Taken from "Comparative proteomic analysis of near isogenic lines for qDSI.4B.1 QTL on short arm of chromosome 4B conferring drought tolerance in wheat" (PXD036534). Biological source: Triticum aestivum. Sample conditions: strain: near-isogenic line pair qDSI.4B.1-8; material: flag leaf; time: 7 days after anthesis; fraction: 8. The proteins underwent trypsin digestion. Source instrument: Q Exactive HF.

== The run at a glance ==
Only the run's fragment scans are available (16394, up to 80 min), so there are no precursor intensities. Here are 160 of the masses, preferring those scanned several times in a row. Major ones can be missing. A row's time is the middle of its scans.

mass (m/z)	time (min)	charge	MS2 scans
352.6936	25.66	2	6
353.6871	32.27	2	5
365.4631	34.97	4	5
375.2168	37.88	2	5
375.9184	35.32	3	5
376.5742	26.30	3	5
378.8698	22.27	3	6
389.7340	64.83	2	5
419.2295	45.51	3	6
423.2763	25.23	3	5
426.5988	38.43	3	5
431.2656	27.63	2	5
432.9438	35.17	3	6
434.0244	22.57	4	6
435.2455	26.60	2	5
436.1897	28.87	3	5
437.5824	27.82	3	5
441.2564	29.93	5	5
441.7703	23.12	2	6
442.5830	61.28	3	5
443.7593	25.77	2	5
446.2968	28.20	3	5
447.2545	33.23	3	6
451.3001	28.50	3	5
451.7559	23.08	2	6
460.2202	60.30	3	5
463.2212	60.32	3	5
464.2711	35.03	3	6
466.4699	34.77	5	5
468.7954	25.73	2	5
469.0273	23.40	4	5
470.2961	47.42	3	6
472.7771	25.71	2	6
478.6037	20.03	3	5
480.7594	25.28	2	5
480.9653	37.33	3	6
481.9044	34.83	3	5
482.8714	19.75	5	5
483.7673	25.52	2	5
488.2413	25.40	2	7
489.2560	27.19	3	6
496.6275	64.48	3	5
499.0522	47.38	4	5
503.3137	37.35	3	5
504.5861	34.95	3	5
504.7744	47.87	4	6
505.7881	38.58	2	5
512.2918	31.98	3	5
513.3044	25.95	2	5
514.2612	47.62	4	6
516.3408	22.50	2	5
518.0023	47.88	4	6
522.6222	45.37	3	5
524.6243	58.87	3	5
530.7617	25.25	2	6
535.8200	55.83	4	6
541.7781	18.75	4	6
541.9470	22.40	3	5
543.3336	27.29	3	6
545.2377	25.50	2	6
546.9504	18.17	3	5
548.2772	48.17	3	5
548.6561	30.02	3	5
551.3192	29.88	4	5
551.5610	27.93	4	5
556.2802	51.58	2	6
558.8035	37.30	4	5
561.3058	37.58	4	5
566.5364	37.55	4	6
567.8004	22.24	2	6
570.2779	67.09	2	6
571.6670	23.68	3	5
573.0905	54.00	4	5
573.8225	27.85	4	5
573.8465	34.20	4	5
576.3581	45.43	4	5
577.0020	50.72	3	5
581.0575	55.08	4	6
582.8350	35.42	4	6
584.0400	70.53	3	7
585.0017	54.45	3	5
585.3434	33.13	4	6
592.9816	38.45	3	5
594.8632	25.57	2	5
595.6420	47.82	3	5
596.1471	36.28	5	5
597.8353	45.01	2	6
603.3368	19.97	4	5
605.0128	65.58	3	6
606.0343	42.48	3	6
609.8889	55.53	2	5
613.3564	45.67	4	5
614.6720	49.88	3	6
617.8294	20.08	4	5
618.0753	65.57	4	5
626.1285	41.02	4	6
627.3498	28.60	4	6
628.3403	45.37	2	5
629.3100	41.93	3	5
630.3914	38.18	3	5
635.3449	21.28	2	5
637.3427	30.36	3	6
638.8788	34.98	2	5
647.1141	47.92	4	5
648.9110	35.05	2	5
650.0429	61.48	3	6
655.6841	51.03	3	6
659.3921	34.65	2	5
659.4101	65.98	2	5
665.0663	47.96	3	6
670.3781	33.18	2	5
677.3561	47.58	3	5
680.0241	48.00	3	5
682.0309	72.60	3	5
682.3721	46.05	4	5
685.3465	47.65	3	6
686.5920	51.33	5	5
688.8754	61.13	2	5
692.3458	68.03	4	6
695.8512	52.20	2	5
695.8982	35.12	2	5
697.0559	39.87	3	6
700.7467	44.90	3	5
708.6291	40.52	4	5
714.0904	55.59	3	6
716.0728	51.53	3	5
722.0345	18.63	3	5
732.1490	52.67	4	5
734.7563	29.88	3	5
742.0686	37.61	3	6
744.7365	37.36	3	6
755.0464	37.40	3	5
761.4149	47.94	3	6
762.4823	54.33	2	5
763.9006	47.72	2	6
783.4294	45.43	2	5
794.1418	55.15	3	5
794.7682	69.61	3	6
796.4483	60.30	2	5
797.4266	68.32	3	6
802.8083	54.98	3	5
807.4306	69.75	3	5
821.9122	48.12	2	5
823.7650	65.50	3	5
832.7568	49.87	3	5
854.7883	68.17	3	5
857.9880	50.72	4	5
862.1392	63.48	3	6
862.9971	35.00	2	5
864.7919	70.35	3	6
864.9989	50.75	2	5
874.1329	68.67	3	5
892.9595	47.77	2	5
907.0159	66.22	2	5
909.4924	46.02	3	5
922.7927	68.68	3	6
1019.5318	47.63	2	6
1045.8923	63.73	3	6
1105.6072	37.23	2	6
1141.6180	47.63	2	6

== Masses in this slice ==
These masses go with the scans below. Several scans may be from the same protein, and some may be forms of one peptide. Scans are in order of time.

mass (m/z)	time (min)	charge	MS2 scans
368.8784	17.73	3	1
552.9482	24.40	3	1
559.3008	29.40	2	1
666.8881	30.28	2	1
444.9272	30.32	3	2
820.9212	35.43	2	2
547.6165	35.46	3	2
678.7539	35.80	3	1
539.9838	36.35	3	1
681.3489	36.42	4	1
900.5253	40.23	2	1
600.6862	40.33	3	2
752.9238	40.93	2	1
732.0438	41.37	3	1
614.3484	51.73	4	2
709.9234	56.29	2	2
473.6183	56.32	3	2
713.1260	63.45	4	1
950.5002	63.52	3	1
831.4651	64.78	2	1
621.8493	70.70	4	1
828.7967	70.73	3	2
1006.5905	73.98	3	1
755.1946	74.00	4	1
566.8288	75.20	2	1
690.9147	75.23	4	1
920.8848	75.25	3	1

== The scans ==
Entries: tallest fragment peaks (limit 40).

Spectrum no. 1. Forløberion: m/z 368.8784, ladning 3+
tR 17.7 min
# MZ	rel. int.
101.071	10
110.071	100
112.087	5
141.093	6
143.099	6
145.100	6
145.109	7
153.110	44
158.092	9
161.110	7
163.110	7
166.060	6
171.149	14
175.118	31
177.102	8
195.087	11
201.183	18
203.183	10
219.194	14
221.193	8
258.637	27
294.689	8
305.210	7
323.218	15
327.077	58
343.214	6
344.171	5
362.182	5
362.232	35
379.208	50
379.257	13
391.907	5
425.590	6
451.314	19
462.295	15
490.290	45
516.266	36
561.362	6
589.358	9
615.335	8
Putative peptide: [+304.2054]-GQVHGFR
Estimated probability: 99%
Source protein: Phospholipase D (CFC21_103911, A0A9R1M8U9)
Labelled peaks: 175.118 y1, 379.208 y3, 516.266 y4, 258.637 y4 2+, 615.335 y5, 362.232 b1, 490.290 b2, 589.358 b3, 158.092 y1-NH3, 362.182 y3-NH3, 462.295 a2, 561.362 a3, 195.087 int HG, 101.071 immonium Q, 110.071 immonium H, 112.087 immonium R-NH3, 305.210 whole tag

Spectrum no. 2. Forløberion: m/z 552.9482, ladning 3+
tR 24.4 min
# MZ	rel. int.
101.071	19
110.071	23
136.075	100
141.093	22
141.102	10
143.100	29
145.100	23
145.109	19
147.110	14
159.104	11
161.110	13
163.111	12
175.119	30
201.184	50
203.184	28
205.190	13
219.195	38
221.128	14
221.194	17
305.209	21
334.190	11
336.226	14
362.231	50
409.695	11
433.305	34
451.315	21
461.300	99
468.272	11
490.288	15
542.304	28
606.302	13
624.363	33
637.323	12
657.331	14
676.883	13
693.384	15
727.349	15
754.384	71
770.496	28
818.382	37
Putative peptide: [+304.2054]-GVYSQPDNIM[+15.9949]GR
Estimated probability: 99%
Source protein: Peptidase M16C associated domain-containing protein (CFC21_093748, A0A9R1LLL3)
Labelled peaks: 175.119 y1, 606.302 y5, 818.382 y7, 409.695 y7 2+, 362.231 b1, 461.300 b2, 624.363 b3, 542.304 y5-CH4SO, 657.331 y6-CH4SO, 754.384 y7-CH4SO, 693.384 b4-H2O, 433.305 a2, 101.071 immonium Q, 136.075 immonium Y

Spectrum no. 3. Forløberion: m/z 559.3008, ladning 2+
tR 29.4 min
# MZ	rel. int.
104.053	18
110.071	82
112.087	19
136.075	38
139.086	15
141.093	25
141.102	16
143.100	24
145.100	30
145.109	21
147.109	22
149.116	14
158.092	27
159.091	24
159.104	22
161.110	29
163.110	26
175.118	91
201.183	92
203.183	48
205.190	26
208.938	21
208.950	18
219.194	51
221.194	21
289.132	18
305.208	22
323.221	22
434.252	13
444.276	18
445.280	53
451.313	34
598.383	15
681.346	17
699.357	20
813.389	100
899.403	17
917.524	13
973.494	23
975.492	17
Putative peptide: [+304.2054]-GYSSLMR
Estimated probability: 55%
Source protein: Peptidase M16C associated domain-containing protein (CFC21_093748, A0A9R1LLL3), if the peptide is right
Labelled peaks: 175.118 y1, 699.357 b4, 158.092 y1-NH3, 289.132 y2-NH3, 681.346 b4-H2O, 104.053 immonium M, 112.087 immonium R-NH3, 136.075 immonium Y

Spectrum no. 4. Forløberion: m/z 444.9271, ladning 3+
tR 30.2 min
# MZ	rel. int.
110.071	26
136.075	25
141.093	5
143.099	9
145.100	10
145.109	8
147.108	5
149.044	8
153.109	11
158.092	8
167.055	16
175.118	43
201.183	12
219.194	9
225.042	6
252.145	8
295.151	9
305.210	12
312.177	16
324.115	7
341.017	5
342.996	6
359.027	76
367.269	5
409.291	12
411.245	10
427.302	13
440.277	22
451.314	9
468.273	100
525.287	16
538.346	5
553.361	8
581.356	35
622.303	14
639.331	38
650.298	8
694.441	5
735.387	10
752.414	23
Putative peptide: [+304.2054]-YILNNVHR
Estimated probability: 99%
Source protein: Peptidase M16C associated domain-containing protein (CFC21_093748, A0A9R1LLL3)
Labelled peaks: 175.118 y1, 312.177 y2, 411.245 y3, 525.287 y4, 639.331 y5, 752.414 y6, 468.273 b1, 581.356 b2, 694.441 b3, 158.092 y1-NH3, 295.151 y2-NH3, 622.303 y5-NH3, 735.387 y6-NH3, 440.277 a1, 553.361 a2, 110.071 immonium H, 136.075 immonium Y, 305.210 whole tag

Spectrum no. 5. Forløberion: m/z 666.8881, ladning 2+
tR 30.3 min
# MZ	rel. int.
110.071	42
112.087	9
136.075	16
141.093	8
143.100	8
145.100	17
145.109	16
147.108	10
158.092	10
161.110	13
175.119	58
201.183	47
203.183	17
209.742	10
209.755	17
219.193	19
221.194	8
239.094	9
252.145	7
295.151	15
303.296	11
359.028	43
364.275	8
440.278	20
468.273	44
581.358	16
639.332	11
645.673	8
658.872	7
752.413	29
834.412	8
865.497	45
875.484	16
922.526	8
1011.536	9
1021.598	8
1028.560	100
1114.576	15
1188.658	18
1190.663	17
The same neutral mass as scan 4, in a different charge state and at about the same time. Recurring here: that scan's b1, b2, y1, y5 and y6.
Putative peptide: [+304.2054]-YILNNVHR
Estimated probability: 99%
Source protein: Peptidase M16C associated domain-containing protein (CFC21_093748, A0A9R1LLL3)
Labelled peaks: 175.119 y1, 639.332 y5, 752.413 y6, 865.497 y7, 468.273 b1, 581.358 b2, 922.526 b5, 1021.598 b6, 158.092 y1-NH3, 295.151 y2-NH3, 440.278 a1, 110.071 immonium H, 112.087 immonium R-NH3, 136.075 immonium Y

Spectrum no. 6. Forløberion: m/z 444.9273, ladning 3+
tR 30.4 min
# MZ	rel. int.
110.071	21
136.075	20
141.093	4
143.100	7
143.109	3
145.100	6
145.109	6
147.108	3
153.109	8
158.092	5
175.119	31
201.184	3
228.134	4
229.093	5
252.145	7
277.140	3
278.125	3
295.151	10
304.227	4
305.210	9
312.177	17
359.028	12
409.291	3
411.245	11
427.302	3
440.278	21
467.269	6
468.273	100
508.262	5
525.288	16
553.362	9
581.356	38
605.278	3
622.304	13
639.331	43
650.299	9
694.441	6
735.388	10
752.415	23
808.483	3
The same precursor as scan 4 and at about the same time. Recurring here: that scan's b2, b3, y1, y2, y3, y4, y5 and y6.
Putative peptide: [+304.2054]-YILNNVHR
Estimated probability: 99%
Source protein: Peptidase M16C associated domain-containing protein (CFC21_093748, A0A9R1LLL3)
Labelled peaks: 175.119 y1, 312.177 y2, 411.245 y3, 525.288 y4, 639.331 y5, 752.415 y6, 468.273 b1, 581.356 b2, 694.441 b3, 808.483 b4, 158.092 y1-NH3, 295.151 y2-NH3, 508.262 y4-NH3, 622.304 y5-NH3, 735.388 y6-NH3, 440.278 a1, 553.362 a2, 228.134 int LN, 229.093 int NN, 110.071 immonium H, 136.075 immonium Y, 305.210 whole tag

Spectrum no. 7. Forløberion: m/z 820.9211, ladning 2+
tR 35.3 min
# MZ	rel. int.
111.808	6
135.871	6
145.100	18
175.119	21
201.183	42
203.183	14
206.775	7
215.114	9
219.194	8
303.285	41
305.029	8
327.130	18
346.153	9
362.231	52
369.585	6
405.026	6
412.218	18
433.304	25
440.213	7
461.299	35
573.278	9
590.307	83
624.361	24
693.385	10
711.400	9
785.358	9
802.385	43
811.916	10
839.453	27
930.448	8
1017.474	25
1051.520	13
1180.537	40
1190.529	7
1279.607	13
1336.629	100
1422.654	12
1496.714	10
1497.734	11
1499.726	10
Compared with scan 2, this peptide measures about 16.00 Da lighter. The peaks in common include that scan's b1, b2, b3 and y1. Shifted by that mass: scan 2's y5 to 590.307, y7 to 802.385.
Putative peptide: [+304.2054]-GVYSQPDNIMGR
Estimated probability: 99%
Source protein: Peptidase M16C associated domain-containing protein (CFC21_093748, A0A9R1LLL3)
Labelled peaks: 175.119 y1, 590.307 y5, 802.385 y7, 930.448 y8, 1017.474 y9, 1180.537 y10, 1279.607 y11, 362.231 b1, 461.299 b2, 624.361 b3, 711.400 b4, 839.453 b5, 1051.520 b7, 215.114 y2-NH3, 346.153 y3-NH3, 573.278 y5-NH3, 785.358 y7-NH3, 693.385 b4-H2O, 433.304 a2, 811.916 prec-H2O 2+, 327.130 int PDN, 440.213 int PDNI

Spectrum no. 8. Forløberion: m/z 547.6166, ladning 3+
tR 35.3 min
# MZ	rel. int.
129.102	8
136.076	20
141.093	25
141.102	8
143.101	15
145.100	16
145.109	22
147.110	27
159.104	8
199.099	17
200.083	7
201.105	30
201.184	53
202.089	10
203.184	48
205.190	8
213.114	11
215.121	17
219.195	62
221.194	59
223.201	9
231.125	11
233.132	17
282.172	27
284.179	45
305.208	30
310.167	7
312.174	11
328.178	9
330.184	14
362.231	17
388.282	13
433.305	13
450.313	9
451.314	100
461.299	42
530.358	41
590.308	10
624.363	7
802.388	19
Same neutral mass as scan 7, at another charge and at about the same time. The peaks in common include scan 7's b1, b2, b3, y5 and y7.
Putative peptide: [+304.2054]-GVYSQPDNIMGR
Estimated probability: 90%
Source protein: Peptidase M16C associated domain-containing protein (CFC21_093748, A0A9R1LLL3)
Labelled peaks: 590.308 y5, 802.388 y7, 362.231 b1, 461.299 b2, 624.363 b3, 433.305 a2, 136.076 immonium Y

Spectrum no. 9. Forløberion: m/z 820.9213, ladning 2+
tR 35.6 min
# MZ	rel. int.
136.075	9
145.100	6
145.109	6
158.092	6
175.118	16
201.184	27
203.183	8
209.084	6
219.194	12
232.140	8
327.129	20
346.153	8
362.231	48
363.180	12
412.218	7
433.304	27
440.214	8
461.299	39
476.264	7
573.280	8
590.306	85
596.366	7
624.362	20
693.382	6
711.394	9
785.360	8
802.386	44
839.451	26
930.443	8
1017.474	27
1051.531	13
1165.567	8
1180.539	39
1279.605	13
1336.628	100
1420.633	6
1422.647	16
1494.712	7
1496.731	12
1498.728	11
The same neutral mass as scan 8, in a different charge state and at about the same time. Recurring here: scan 8's b1, b2, b3, y5 and y7.
Putative peptide: [+304.2054]-GVYSQPDNIMGR
Estimated probability: 99%
Source protein: Peptidase M16C associated domain-containing protein (CFC21_093748, A0A9R1LLL3)
Labelled peaks: 175.118 y1, 232.140 y2, 363.180 y3, 476.264 y4, 590.306 y5, 802.386 y7, 930.443 y8, 1017.474 y9, 1180.539 y10, 1279.605 y11, 362.231 b1, 461.299 b2, 624.362 b3, 711.394 b4, 839.451 b5, 1051.531 b7, 1165.567 b8, 158.092 y1-NH3, 346.153 y3-NH3, 573.280 y5-NH3, 785.360 y7-NH3, 693.382 b4-H2O, 433.304 a2, 596.366 a3, 327.129 int PDN, 440.214 int PDNI, 136.075 immonium Y

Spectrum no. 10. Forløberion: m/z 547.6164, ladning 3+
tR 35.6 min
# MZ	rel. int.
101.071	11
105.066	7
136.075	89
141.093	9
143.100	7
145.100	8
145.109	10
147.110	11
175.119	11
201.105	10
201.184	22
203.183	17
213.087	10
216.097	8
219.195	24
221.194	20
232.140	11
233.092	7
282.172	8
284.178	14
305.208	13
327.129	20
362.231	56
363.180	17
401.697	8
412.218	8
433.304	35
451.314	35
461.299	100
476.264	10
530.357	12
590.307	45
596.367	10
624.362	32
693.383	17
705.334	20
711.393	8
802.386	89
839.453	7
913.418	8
The same neutral mass as scan 7, at another charge and at about the same time. Recurring here: that scan's b1, b2, b3, b4, b5, y1, y5 and y7.
Putative peptide: [+304.2054]-GVYSQPDNIMGR
Estimated probability: 99%
Source protein: Peptidase M16C associated domain-containing protein (CFC21_093748, A0A9R1LLL3)
Labelled peaks: 175.119 y1, 232.140 y2, 363.180 y3, 476.264 y4, 590.307 y5, 705.334 y6, 802.386 y7, 401.697 y7 2+, 362.231 b1, 461.299 b2, 624.362 b3, 711.393 b4, 839.453 b5, 913.418 y8-NH3, 693.383 b4-H2O, 433.304 a2, 596.367 a3, 213.087 int PD, 216.097 int SQ, 327.129 int PDN, 101.071 immonium Q, 136.075 immonium Y

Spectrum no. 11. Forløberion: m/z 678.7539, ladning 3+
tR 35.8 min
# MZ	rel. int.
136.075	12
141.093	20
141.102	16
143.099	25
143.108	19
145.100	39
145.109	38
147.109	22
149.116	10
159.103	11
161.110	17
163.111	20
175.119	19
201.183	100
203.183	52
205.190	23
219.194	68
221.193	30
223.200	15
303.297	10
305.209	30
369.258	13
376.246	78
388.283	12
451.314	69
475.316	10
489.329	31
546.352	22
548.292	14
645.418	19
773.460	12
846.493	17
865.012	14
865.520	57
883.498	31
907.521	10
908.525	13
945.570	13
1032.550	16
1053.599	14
Putative peptide: [+304.2054]-AIGVSNFASK[+304.2054]K[+304.2054]
Estimated probability: 99%
Source protein: a variant or close relative of NADP-dependent oxidoreductase domain-containing protein (LOC123071407, A0A9R1JVX8)
Labelled peaks: 451.314 y1, 773.460 y9 2+, 376.246 b1, 489.329 b2, 546.352 b3, 645.418 b4, 846.493 b6, 305.209 whole tag

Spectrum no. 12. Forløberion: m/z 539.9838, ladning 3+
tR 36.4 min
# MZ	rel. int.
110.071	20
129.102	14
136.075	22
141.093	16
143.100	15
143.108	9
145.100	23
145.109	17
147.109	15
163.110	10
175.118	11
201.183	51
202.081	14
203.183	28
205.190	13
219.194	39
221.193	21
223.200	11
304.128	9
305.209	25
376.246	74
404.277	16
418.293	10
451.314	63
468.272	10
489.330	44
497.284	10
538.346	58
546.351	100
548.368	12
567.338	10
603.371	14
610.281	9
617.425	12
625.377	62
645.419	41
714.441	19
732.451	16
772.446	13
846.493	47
Putative peptide: [+304.2054]-AIGVSNFSSK[+304.2054]
Estimated probability: 99%
Source protein: NADP-dependent oxidoreductase domain-containing protein (LOC123071407, A0A9R1JVX8)
Labelled peaks: 451.314 y1, 538.346 y2, 625.377 y3, 772.446 y4, 376.246 b1, 489.330 b2, 546.351 b3, 645.419 b4, 732.451 b5, 846.493 b6, 714.441 b5-H2O, 617.425 a4, 202.081 int SN, 305.209 whole tag

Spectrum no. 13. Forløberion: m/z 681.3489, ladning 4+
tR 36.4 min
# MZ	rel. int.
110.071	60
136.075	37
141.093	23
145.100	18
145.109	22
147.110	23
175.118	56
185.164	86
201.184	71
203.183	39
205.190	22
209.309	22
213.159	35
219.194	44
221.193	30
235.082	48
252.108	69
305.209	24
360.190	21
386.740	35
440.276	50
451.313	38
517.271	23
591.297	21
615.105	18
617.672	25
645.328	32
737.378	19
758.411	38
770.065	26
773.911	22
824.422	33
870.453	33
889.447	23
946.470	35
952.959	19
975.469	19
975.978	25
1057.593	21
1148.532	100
Putative peptide: not identified

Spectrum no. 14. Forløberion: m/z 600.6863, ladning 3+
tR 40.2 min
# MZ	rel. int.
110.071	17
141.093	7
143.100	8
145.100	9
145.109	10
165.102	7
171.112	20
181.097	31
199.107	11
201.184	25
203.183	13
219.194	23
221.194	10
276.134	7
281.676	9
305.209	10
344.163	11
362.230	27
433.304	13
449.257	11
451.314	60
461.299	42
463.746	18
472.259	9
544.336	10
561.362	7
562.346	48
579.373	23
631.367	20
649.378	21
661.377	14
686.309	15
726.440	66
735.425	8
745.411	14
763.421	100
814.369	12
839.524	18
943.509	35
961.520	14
Putative peptide: [+304.2054]-GVTSNPTIFQK[+304.2054]
Estimated probability: 99%
Source protein: Transaldolase (LOC123072083, A0A9R1JWR9)
Labelled peaks: 451.314 y1, 579.373 y2, 726.440 y3, 839.524 y4, 362.230 b1, 461.299 b2, 562.346 b3, 649.378 b4, 763.421 b5, 961.520 b7, 561.362 y2-H2O, 281.676 y2-NH3 2+, 544.336 b3-H2O, 631.367 b4-H2O, 745.411 b5-H2O, 943.509 b7-H2O, 433.304 a2, 735.425 a5, 171.112 int PT-CO, 181.097 int PT-H2O, 199.107 int PT, 276.134 int FQ, 305.209 whole tag

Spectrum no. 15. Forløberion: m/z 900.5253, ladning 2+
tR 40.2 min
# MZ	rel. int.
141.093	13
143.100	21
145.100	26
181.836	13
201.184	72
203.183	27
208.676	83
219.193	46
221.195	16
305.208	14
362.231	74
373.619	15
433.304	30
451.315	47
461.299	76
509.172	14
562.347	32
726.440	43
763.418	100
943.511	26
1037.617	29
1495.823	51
The same neutral mass as scan 14, at another charge and at about the same time. The peaks in common include that scan's b1, b2, b3, b5, y1 and y3.
Putative peptide: [+304.2054]-GVTSNPTIFQK[+304.2054]
Estimated probability: 99%
Source protein: Transaldolase (LOC123072083, A0A9R1JWR9)
Labelled peaks: 451.315 y1, 726.440 y3, 1037.617 y6, 362.231 b1, 461.299 b2, 562.347 b3, 763.418 b5, 943.511 b7-H2O, 433.304 a2, 305.208 whole tag

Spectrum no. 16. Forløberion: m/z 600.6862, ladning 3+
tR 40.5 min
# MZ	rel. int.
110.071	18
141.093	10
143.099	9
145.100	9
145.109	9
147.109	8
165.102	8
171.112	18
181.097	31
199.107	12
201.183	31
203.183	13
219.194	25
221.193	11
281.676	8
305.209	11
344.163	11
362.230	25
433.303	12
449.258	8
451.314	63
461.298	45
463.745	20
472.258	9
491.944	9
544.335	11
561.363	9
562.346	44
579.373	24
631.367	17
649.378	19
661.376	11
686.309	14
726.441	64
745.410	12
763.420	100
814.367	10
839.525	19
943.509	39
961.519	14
Same precursor as scan 14 and at about the same time. Recurring here: scan 14's b3, b4, b5, b7, y1, y2, y3 and y4.
Putative peptide: [+304.2054]-GVTSNPTIFQK[+304.2054]
Estimated probability: 99%
Source protein: Transaldolase (LOC123072083, A0A9R1JWR9)
Labelled peaks: 451.314 y1, 579.373 y2, 726.441 y3, 839.525 y4, 362.230 b1, 461.298 b2, 562.346 b3, 649.378 b4, 763.420 b5, 961.519 b7, 561.363 y2-H2O, 281.676 y2-NH3 2+, 661.376 y9-H2O 2+, 544.335 b3-H2O, 631.367 b4-H2O, 745.410 b5-H2O, 943.509 b7-H2O, 433.303 a2, 171.112 int PT-CO, 181.097 int PT-H2O, 199.107 int PT, 305.209 whole tag

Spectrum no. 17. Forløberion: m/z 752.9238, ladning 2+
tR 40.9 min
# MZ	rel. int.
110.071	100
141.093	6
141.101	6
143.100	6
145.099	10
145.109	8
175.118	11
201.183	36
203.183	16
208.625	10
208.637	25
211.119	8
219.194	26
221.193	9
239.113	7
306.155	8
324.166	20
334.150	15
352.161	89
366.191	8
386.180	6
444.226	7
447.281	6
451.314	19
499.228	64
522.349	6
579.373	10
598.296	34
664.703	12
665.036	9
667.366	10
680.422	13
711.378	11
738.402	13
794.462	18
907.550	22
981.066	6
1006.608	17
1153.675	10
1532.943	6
Putative peptide: [+42.0106]-ATHFVLNTGAK[+304.2054]
Estimated probability: 99%
Source protein: NADP-dependent oxidoreductase domain-containing protein (LOC123071407, A0A9R1JVX8)
Labelled peaks: 451.314 y1, 522.349 y2, 579.373 y3, 680.422 y4, 794.462 y5, 907.550 y6, 1006.608 y7, 1153.675 y8, 352.161 b3, 499.228 b4, 598.296 b5, 711.378 b6, 334.150 b3-H2O, 324.166 a3, 211.119 int TH-CO, 239.113 int TH, 386.180 int THF, 110.071 immonium H

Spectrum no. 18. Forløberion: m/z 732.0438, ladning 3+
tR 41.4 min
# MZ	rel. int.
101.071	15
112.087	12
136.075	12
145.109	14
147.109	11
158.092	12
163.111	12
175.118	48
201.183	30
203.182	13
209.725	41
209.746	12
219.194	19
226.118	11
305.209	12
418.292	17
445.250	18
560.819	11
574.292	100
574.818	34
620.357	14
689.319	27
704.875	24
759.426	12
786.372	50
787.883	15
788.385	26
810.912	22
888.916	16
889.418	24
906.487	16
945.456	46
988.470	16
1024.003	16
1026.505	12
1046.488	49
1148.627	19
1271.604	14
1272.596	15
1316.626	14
Putative peptide: none found

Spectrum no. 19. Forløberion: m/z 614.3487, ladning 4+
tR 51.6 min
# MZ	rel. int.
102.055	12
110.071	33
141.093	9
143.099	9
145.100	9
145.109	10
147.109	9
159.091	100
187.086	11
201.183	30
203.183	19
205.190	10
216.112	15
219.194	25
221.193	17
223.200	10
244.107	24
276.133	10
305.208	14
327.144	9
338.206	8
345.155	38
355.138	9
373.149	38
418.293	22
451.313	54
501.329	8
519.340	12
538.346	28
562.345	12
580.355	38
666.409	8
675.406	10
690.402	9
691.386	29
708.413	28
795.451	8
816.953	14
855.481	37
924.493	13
Putative peptide: [+304.2054]-LTFEEFK[+304.2054]EFHSK[+304.2054]
Estimated probability: 99%
Source protein: Peptidase M16C associated domain-containing protein (CFC21_093748, A0A9R1LLL3)
Labelled peaks: 451.313 y1, 538.346 y2, 675.406 y3, 338.206 y3 2+, 418.293 b1, 519.340 b2, 666.409 b3, 795.451 b4, 924.493 b5, 816.953 b8 2+, 501.329 b2-H2O, 102.055 immonium E, 110.071 immonium H, 305.208 whole tag

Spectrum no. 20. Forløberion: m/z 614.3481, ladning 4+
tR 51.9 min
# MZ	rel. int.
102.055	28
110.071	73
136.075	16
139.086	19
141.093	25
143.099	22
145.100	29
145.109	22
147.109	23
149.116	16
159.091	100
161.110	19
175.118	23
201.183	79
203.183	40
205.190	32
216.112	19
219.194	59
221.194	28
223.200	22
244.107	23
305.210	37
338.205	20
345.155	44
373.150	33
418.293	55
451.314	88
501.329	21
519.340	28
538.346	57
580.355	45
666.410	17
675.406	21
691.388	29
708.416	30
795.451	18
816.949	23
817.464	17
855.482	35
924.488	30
Same precursor as scan 19 and at about the same time. Shared peaks include scan 19's b3, b4, b5, b8 2+, y1, y2, y3 and y3 2+.
Putative peptide: [+304.2054]-LTFEEFK[+304.2054]EFHSK[+304.2054]
Estimated probability: 99%
Source protein: Peptidase M16C associated domain-containing protein (CFC21_093748, A0A9R1LLL3)
Labelled peaks: 451.314 y1, 538.346 y2, 675.406 y3, 338.205 y3 2+, 418.293 b1, 519.340 b2, 666.410 b3, 795.451 b4, 924.488 b5, 816.949 b8 2+, 501.329 b2-H2O, 102.055 immonium E, 110.071 immonium H, 305.210 whole tag

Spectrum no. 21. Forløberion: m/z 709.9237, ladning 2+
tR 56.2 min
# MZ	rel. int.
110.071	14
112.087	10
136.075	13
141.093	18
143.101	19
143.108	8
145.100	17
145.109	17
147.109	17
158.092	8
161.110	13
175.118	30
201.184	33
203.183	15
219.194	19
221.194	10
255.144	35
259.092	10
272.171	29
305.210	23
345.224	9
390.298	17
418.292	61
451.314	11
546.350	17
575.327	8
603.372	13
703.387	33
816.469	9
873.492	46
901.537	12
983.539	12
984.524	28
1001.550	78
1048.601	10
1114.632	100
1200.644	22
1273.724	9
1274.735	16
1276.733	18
Putative peptide: [+304.2054]-IQGIGAGFVPR
Estimated probability: 99%
Source protein: cysteine synthase (TRAES_3BF068000010CFD_c1, A0A077RQ49)
Labelled peaks: 175.118 y1, 272.171 y2, 575.327 y5, 703.387 y7, 816.469 y8, 873.492 y9, 1001.550 y10, 418.292 b1, 546.350 b2, 603.372 b3, 901.537 b7, 1048.601 b8, 158.092 y1-NH3, 255.144 y2-NH3, 984.524 y10-NH3, 390.298 a1, 112.087 immonium R-NH3, 305.210 whole tag

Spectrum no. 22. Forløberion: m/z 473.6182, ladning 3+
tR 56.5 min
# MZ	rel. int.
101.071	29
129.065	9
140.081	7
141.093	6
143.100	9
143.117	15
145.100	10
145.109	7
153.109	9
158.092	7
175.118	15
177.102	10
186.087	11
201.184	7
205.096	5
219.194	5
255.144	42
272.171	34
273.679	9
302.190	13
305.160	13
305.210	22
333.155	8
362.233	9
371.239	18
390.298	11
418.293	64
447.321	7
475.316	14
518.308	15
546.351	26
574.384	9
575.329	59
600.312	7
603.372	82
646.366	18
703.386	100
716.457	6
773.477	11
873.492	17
Same neutral mass as scan 21, in a different charge state and at about the same time. The peaks in common include that scan's b1, b2, b3, y1, y2, y5, y7 and y9.
Putative peptide: [+304.2054]-IQGIGAGFVPR
Estimated probability: 99%
Source protein: cysteine synthase (TRAES_3BF068000010CFD_c1, A0A077RQ49)
Labelled peaks: 175.118 y1, 272.171 y2, 371.239 y3, 518.308 y4, 575.329 y5, 646.366 y6, 703.386 y7, 873.492 y9, 418.293 b1, 546.351 b2, 603.372 b3, 716.457 b4, 773.477 b5, 158.092 y1-NH3, 255.144 y2-NH3, 390.298 a1, 129.065 int GA, 177.102 int GF-CO, 186.087 int QG, 205.096 int GF, 333.155 int GAGF, 101.071 immonium Q, 305.210 whole tag

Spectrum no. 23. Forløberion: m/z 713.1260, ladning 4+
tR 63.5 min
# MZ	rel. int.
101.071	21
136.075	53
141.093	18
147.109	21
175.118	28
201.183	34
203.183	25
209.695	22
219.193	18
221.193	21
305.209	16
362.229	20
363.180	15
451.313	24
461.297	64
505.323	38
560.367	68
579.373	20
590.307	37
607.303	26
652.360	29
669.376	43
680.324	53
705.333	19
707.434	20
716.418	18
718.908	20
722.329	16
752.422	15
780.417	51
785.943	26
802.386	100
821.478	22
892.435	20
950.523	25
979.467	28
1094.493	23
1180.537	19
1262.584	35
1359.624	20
Relative to scan 9, the neutral mass is about 1208.65 Da heavier. Shared peaks include scan 9's b1, b2, y1, y3, y5, y7 and y10.
Putative peptide: [+304.2054]-GVVFNEMK[+304.2054]GVYSQPDNIMGR
Estimated probability: 99%
Source protein: Peptidase M16C associated domain-containing protein (CFC21_093748, A0A9R1LLL3)
Labelled peaks: 175.118 y1, 363.180 y3, 590.307 y5, 705.333 y6, 802.386 y7, 1180.537 y10, 362.229 b1, 461.297 b2, 560.367 b3, 707.434 b4, 821.478 b5, 950.523 b6, 785.943 b9 2+, 1262.584 y11-NH3, 101.071 immonium Q, 136.075 immonium Y, 305.209 whole tag

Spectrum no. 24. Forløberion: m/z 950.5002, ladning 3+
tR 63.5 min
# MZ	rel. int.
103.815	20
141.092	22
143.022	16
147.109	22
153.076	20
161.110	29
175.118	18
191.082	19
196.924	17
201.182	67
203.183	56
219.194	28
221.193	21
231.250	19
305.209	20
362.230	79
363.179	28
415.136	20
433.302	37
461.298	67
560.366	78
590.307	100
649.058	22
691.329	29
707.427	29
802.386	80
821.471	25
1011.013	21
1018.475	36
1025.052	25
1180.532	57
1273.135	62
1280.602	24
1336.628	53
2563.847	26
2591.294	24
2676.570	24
Same neutral mass as scan 23, in a different charge state and at about the same time. The peaks in common include that scan's b3, b4, b5, y1, y3, y5, y7 and y10.
Putative peptide: [+304.2054]-GVVFNEMK[+304.2054]GVYSQPDNIMGR
Estimated probability: 99%
Source protein: Peptidase M16C associated domain-containing protein (CFC21_093748, A0A9R1LLL3)
Labelled peaks: 175.118 y1, 363.179 y3, 590.307 y5, 802.386 y7, 1180.532 y10, 1336.628 y12, 362.230 b1, 461.298 b2, 560.366 b3, 707.427 b4, 821.471 b5, 433.302 a2, 305.209 whole tag

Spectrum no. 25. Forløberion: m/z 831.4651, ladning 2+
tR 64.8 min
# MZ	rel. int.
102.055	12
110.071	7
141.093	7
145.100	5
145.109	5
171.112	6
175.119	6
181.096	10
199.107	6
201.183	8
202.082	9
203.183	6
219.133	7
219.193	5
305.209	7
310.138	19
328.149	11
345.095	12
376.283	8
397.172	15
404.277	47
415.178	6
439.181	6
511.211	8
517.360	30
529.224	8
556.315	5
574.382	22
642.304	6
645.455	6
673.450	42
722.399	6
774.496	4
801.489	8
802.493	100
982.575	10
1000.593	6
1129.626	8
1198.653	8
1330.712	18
Putative peptide: [+304.2054]-VIGVEPTESNILS
Estimated probability: 99%
Source protein: cysteine synthase (TRAES_3BF068000010CFD_c1, A0A077RQ49)
Labelled peaks: 219.133 y2, 404.277 b1, 517.360 b2, 574.382 b3, 673.450 b4, 802.493 b5, 1000.593 b7, 1129.626 b8, 1330.712 b10, 982.575 b7-H2O, 1198.653 b9-H2O, 376.283 a1, 645.455 a4, 774.496 a5, 171.112 int IG, 181.096 int PT-H2O, 199.107 int PT, 202.082 int SN, 310.138 int EPT-H2O, 328.149 int EPT, 415.178 int PTES, 529.224 int PTESN, 642.304 int PTESNI, 102.055 immonium E, 305.209 whole tag

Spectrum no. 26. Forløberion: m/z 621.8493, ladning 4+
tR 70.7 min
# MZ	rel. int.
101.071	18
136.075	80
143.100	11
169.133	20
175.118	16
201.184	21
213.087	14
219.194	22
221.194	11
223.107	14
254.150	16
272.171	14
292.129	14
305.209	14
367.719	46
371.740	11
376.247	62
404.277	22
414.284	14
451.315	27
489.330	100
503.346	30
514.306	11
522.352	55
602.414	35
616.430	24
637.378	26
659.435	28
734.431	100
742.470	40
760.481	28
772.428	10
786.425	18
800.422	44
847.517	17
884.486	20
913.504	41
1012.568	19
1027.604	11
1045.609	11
Putative peptide: [+304.2054]-AIIGTIGDVDSYQLPDAK[+304.2054]
Estimated probability: 99%
Source protein: Peptidase M16C associated domain-containing protein (CFC21_093748, A0A9R1LLL3)
Labelled peaks: 451.315 y1, 522.352 y2, 637.378 y3, 734.431 y4, 367.719 y4 2+, 847.517 y5, 376.247 b1, 489.330 b2, 602.414 b3, 659.435 b4, 760.481 b5, 1045.609 b8, 742.470 b5-H2O, 1027.604 b8-H2O, 213.087 int PD, 292.129 int YQ, 101.071 immonium Q, 136.075 immonium Y, 305.209 whole tag

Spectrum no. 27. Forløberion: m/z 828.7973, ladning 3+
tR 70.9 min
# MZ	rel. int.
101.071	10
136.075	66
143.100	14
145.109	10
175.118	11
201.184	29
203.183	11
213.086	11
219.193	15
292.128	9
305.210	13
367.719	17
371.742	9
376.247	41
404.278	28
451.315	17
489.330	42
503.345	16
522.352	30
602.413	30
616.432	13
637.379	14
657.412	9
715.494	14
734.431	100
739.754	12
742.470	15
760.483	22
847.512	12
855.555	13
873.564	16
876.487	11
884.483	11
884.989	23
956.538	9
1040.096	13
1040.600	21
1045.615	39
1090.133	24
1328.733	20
Same neutral mass as scan 26, in a different charge state and at about the same time. Shared peaks include that scan's b5, b8, y1, y2, y3, y4, y4 2+ and y5.
Putative peptide: [+304.2054]-AIIGTIGDVDSYQLPDAK[+304.2054]
Estimated probability: 99%
Source protein: Peptidase M16C associated domain-containing protein (CFC21_093748, A0A9R1LLL3)
Labelled peaks: 451.315 y1, 522.352 y2, 637.379 y3, 734.431 y4, 367.719 y4 2+, 847.512 y5, 376.247 b1, 489.330 b2, 602.413 b3, 760.483 b5, 873.564 b6, 1045.615 b8, 742.470 b5-H2O, 855.555 b6-H2O, 1328.733 b11-H2O, 213.086 int PD, 292.128 int YQ, 101.071 immonium Q, 136.075 immonium Y, 305.210 whole tag

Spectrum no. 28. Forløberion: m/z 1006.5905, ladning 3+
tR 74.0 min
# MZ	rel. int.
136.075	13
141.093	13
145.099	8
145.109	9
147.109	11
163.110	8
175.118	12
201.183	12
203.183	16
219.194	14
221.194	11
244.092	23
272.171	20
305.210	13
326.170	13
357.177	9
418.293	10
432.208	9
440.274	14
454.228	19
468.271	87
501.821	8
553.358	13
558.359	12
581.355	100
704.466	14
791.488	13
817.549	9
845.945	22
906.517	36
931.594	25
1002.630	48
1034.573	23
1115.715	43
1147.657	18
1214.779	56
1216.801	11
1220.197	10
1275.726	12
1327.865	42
Putative peptide: [+304.2054]-YLPLDQLQDSNVIVLANLK[+304.2054]PR
Estimated probability: 99%
Source protein: tRNA-binding domain-containing protein (LOC123188946, A0A3B6AYN6)
Labelled peaks: 175.118 y1, 272.171 y2, 704.466 y3, 817.549 y4, 931.594 y5, 1002.630 y6, 501.821 y6 2+, 1115.715 y7, 558.359 y7 2+, 1214.779 y8, 1327.865 y9, 468.271 b1, 581.355 b2, 791.488 b4, 906.517 b5, 1034.573 b6, 1147.657 b7, 1275.726 b8, 440.274 a1, 553.358 a2, 244.092 int DQ, 326.170 int PLD, 357.177 int LDQ, 454.228 int PLDQ, 136.075 immonium Y, 305.210 whole tag

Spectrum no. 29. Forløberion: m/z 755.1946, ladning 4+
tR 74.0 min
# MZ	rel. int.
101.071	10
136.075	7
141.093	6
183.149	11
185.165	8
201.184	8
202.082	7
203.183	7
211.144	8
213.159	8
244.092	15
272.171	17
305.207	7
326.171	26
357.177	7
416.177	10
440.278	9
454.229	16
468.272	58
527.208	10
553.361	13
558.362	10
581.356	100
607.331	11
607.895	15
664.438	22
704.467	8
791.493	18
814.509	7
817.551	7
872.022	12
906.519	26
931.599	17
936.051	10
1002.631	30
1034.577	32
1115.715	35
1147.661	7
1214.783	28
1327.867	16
The same neutral mass as scan 28, in a different charge state and at about the same time. Recurring here: that scan's y3, y4, y5, y6, y7, y7 2+, y8 and y9.
Putative peptide: [+304.2054]-YLPLDQLQDSNVIVLANLK[+304.2054]PR
Estimated probability: 99%
Source protein: tRNA-binding domain-containing protein (LOC123188946, A0A3B6AYN6)
Labelled peaks: 272.171 y2, 704.467 y3, 817.551 y4, 931.599 y5, 1002.631 y6, 1115.715 y7, 558.362 y7 2+, 1214.783 y8, 607.895 y8 2+, 1327.867 y9, 664.438 y9 2+, 814.509 y12 2+, 872.022 y13 2+, 936.051 y14 2+, 468.272 b1, 581.356 b2, 791.493 b4, 906.519 b5, 1034.577 b6, 1147.661 b7, 440.278 a1, 553.361 a2, 183.149 int LP-CO, 185.165 int VI-CO, 202.082 int SN, 211.144 int LP, 213.159 int VI, 244.092 int DQ, 326.171 int PLD, 357.177 int LDQ, 416.177 int DSNV, 454.229 int PLDQ, 101.071 immonium Q, 136.075 immonium Y

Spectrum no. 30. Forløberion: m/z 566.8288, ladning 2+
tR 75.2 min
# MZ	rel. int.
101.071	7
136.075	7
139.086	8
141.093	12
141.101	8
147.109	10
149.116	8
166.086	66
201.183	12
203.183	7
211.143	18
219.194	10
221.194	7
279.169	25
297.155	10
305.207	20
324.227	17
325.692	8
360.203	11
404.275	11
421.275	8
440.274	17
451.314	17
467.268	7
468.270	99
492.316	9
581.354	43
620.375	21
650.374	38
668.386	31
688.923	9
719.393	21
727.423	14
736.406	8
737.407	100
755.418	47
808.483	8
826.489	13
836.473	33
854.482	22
Putative peptide: [+304.2054]-YLSSVLF
Estimated probability: 98%
Source protein: cysteine synthase (TRAES_3BF068000010CFD_c1, A0A077RQ49)
Labelled peaks: 166.086 y1, 279.169 y2, 468.270 b1, 581.354 b2, 668.386 b3, 755.418 b4, 854.482 b5, 650.374 b3-H2O, 737.407 b4-H2O, 836.473 b5-H2O, 440.274 a1, 727.423 a4, 826.489 a5, 136.075 immonium Y

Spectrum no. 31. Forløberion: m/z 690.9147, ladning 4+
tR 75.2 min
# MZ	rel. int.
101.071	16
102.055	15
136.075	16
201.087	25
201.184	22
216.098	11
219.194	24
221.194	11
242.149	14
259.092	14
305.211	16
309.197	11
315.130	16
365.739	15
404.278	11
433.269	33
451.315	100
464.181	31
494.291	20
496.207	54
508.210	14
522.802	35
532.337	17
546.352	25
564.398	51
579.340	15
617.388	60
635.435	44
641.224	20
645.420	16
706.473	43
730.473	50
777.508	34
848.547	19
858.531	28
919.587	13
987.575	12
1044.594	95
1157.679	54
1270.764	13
Putative peptide: [+304.2054]-QLALQEGLLVGISSGAAAAAAIK[+304.2054]
Estimated probability: 99%
Source protein: cysteine synthase (TRAES_3BF068000010CFD_c1, A0A077RQ49)
Labelled peaks: 451.315 y1, 564.398 y2, 635.435 y3, 706.473 y4, 777.508 y5, 848.547 y6, 919.587 y7, 433.269 b1, 546.352 b2, 617.388 b3, 730.473 b4, 858.531 b5, 987.575 b6, 1044.594 b7, 1157.679 b8, 1270.764 b9, 216.098 int SGA, 242.149 int LQ, 315.130 int QEG, 101.071 immonium Q, 102.055 immonium E, 305.211 whole tag

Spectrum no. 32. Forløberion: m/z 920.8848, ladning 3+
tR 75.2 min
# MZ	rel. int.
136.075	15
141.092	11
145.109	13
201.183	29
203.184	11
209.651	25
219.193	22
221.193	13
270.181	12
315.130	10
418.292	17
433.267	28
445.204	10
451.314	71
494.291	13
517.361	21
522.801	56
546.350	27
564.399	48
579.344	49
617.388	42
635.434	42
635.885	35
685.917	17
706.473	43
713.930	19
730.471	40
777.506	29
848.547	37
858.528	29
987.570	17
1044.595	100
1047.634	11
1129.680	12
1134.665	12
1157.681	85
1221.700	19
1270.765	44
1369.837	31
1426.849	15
Same neutral mass as scan 31, in a different charge state and at about the same time. Shared peaks include that scan's b8, b9, y1, y2, y3, y4, y5 and y6.
Putative peptide: [+304.2054]-QLALQEGLLVGISSGAAAAAAIK[+304.2054]
Estimated probability: 99%
Source protein: cysteine synthase (TRAES_3BF068000010CFD_c1, A0A077RQ49)
Labelled peaks: 451.314 y1, 564.399 y2, 635.434 y3, 706.473 y4, 777.506 y5, 848.547 y6, 1047.634 y9, 1134.665 y10, 1221.700 y11, 433.267 b1, 546.350 b2, 617.388 b3, 730.471 b4, 858.528 b5, 987.570 b6, 1044.595 b7, 1157.681 b8, 1270.765 b9, 1369.837 b10, 1426.849 b11, 1129.680 a8, 270.181 int LVG, 315.130 int QEG

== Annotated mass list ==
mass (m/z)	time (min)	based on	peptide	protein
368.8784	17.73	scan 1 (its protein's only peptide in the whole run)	[+304.2054]-GQVHGFR	Phospholipase D (A0A9R1M8U9) (rests on one peptide)
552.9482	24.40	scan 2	[+304.2054]-GVYSQPDNIM[+15.9949]GR	Peptidase M16C associated domain-containing protein (A0A9R1LLL3)
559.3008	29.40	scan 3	[+304.2054]-GYSSLMR (uncertain)	Peptidase M16C associated domain-containing protein (A0A9R1LLL3), if the peptide is right
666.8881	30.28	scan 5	[+304.2054]-YILNNVHR	Peptidase M16C associated domain-containing protein (A0A9R1LLL3)
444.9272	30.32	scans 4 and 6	[+304.2054]-YILNNVHR	Peptidase M16C associated domain-containing protein (A0A9R1LLL3)
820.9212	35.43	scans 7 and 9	[+304.2054]-GVYSQPDNIMGR	Peptidase M16C associated domain-containing protein (A0A9R1LLL3)
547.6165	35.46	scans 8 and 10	[+304.2054]-GVYSQPDNIMGR	Peptidase M16C associated domain-containing protein (A0A9R1LLL3)
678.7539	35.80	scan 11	[+304.2054]-AIGVSNFASK[+304.2054]K[+304.2054]	a variant or close relative of NADP-dependent oxidoreductase domain-containing protein (A0A9R1JVX8)
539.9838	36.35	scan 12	[+304.2054]-AIGVSNFSSK[+304.2054]	NADP-dependent oxidoreductase domain-containing protein (A0A9R1JVX8)
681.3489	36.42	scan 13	unknown	-
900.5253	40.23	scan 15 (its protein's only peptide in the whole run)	[+304.2054]-GVTSNPTIFQK[+304.2054]	Transaldolase (A0A9R1JWR9) (rests on one peptide)
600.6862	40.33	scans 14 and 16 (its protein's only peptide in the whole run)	[+304.2054]-GVTSNPTIFQK[+304.2054]	Transaldolase (A0A9R1JWR9) (rests on one peptide)
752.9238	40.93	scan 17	[+42.0106]-ATHFVLNTGAK[+304.2054]	NADP-dependent oxidoreductase domain-containing protein (A0A9R1JVX8)
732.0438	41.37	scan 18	unknown	-
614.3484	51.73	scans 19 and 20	[+304.2054]-LTFEEFK[+304.2054]EFHSK[+304.2054]	Peptidase M16C associated domain-containing protein (A0A9R1LLL3)
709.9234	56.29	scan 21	[+304.2054]-IQGIGAGFVPR	cysteine synthase (A0A077RQ49)
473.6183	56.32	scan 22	[+304.2054]-IQGIGAGFVPR	cysteine synthase (A0A077RQ49)
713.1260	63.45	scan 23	[+304.2054]-GVVFNEMK[+304.2054]GVYSQPDNIMGR	Peptidase M16C associated domain-containing protein (A0A9R1LLL3)
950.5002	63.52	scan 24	[+304.2054]-GVVFNEMK[+304.2054]GVYSQPDNIMGR	Peptidase M16C associated domain-containing protein (A0A9R1LLL3)
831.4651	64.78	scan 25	[+304.2054]-VIGVEPTESNILS	cysteine synthase (A0A077RQ49)
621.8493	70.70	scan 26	[+304.2054]-AIIGTIGDVDSYQLPDAK[+304.2054]	Peptidase M16C associated domain-containing protein (A0A9R1LLL3)
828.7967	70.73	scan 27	[+304.2054]-AIIGTIGDVDSYQLPDAK[+304.2054]	Peptidase M16C associated domain-containing protein (A0A9R1LLL3)
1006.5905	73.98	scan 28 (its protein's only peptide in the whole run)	[+304.2054]-YLPLDQLQDSNVIVLANLK[+304.2054]PR	tRNA-binding domain-containing protein (A0A3B6AYN6) (rests on one peptide)
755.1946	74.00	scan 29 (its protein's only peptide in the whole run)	[+304.2054]-YLPLDQLQDSNVIVLANLK[+304.2054]PR	tRNA-binding domain-containing protein (A0A3B6AYN6) (rests on one peptide)
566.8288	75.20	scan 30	[+304.2054]-YLSSVLF	cysteine synthase (A0A077RQ49)
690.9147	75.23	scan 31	[+304.2054]-QLALQEGLLVGISSGAAAAAAIK[+304.2054]	cysteine synthase (A0A077RQ49)
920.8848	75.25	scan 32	[+304.2054]-QLALQEGLLVGISSGAAAAAAIK[+304.2054]	cysteine synthase (A0A077RQ49)

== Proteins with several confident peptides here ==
- Scans 2, 4, 5, 6, 7, 8, 9, 10, 19, 20, 23, 24, 26 and 27: 5 peptides of Peptidase M16C associated domain-containing protein (CFC21_093748, A0A9R1LLL3). These scans cover residues 264-283, 309-320, 561-568 and 996-1013 of its 1087 residues. Scan 3 may belong here too.
- Scans 11, 12 and 17: 3 peptides of NADP-dependent oxidoreductase domain-containing protein (LOC123071407, A0A9R1JVX8) or of its close relatives.
- Scans 21, 22, 25, 30, 31 and 32: 4 peptides of cysteine synthase (TRAES_3BF068000010CFD_c1, A0A077RQ49). These scans cover residues 184-196, 205-215, 262-284 and 307-313 of its 2476 residues.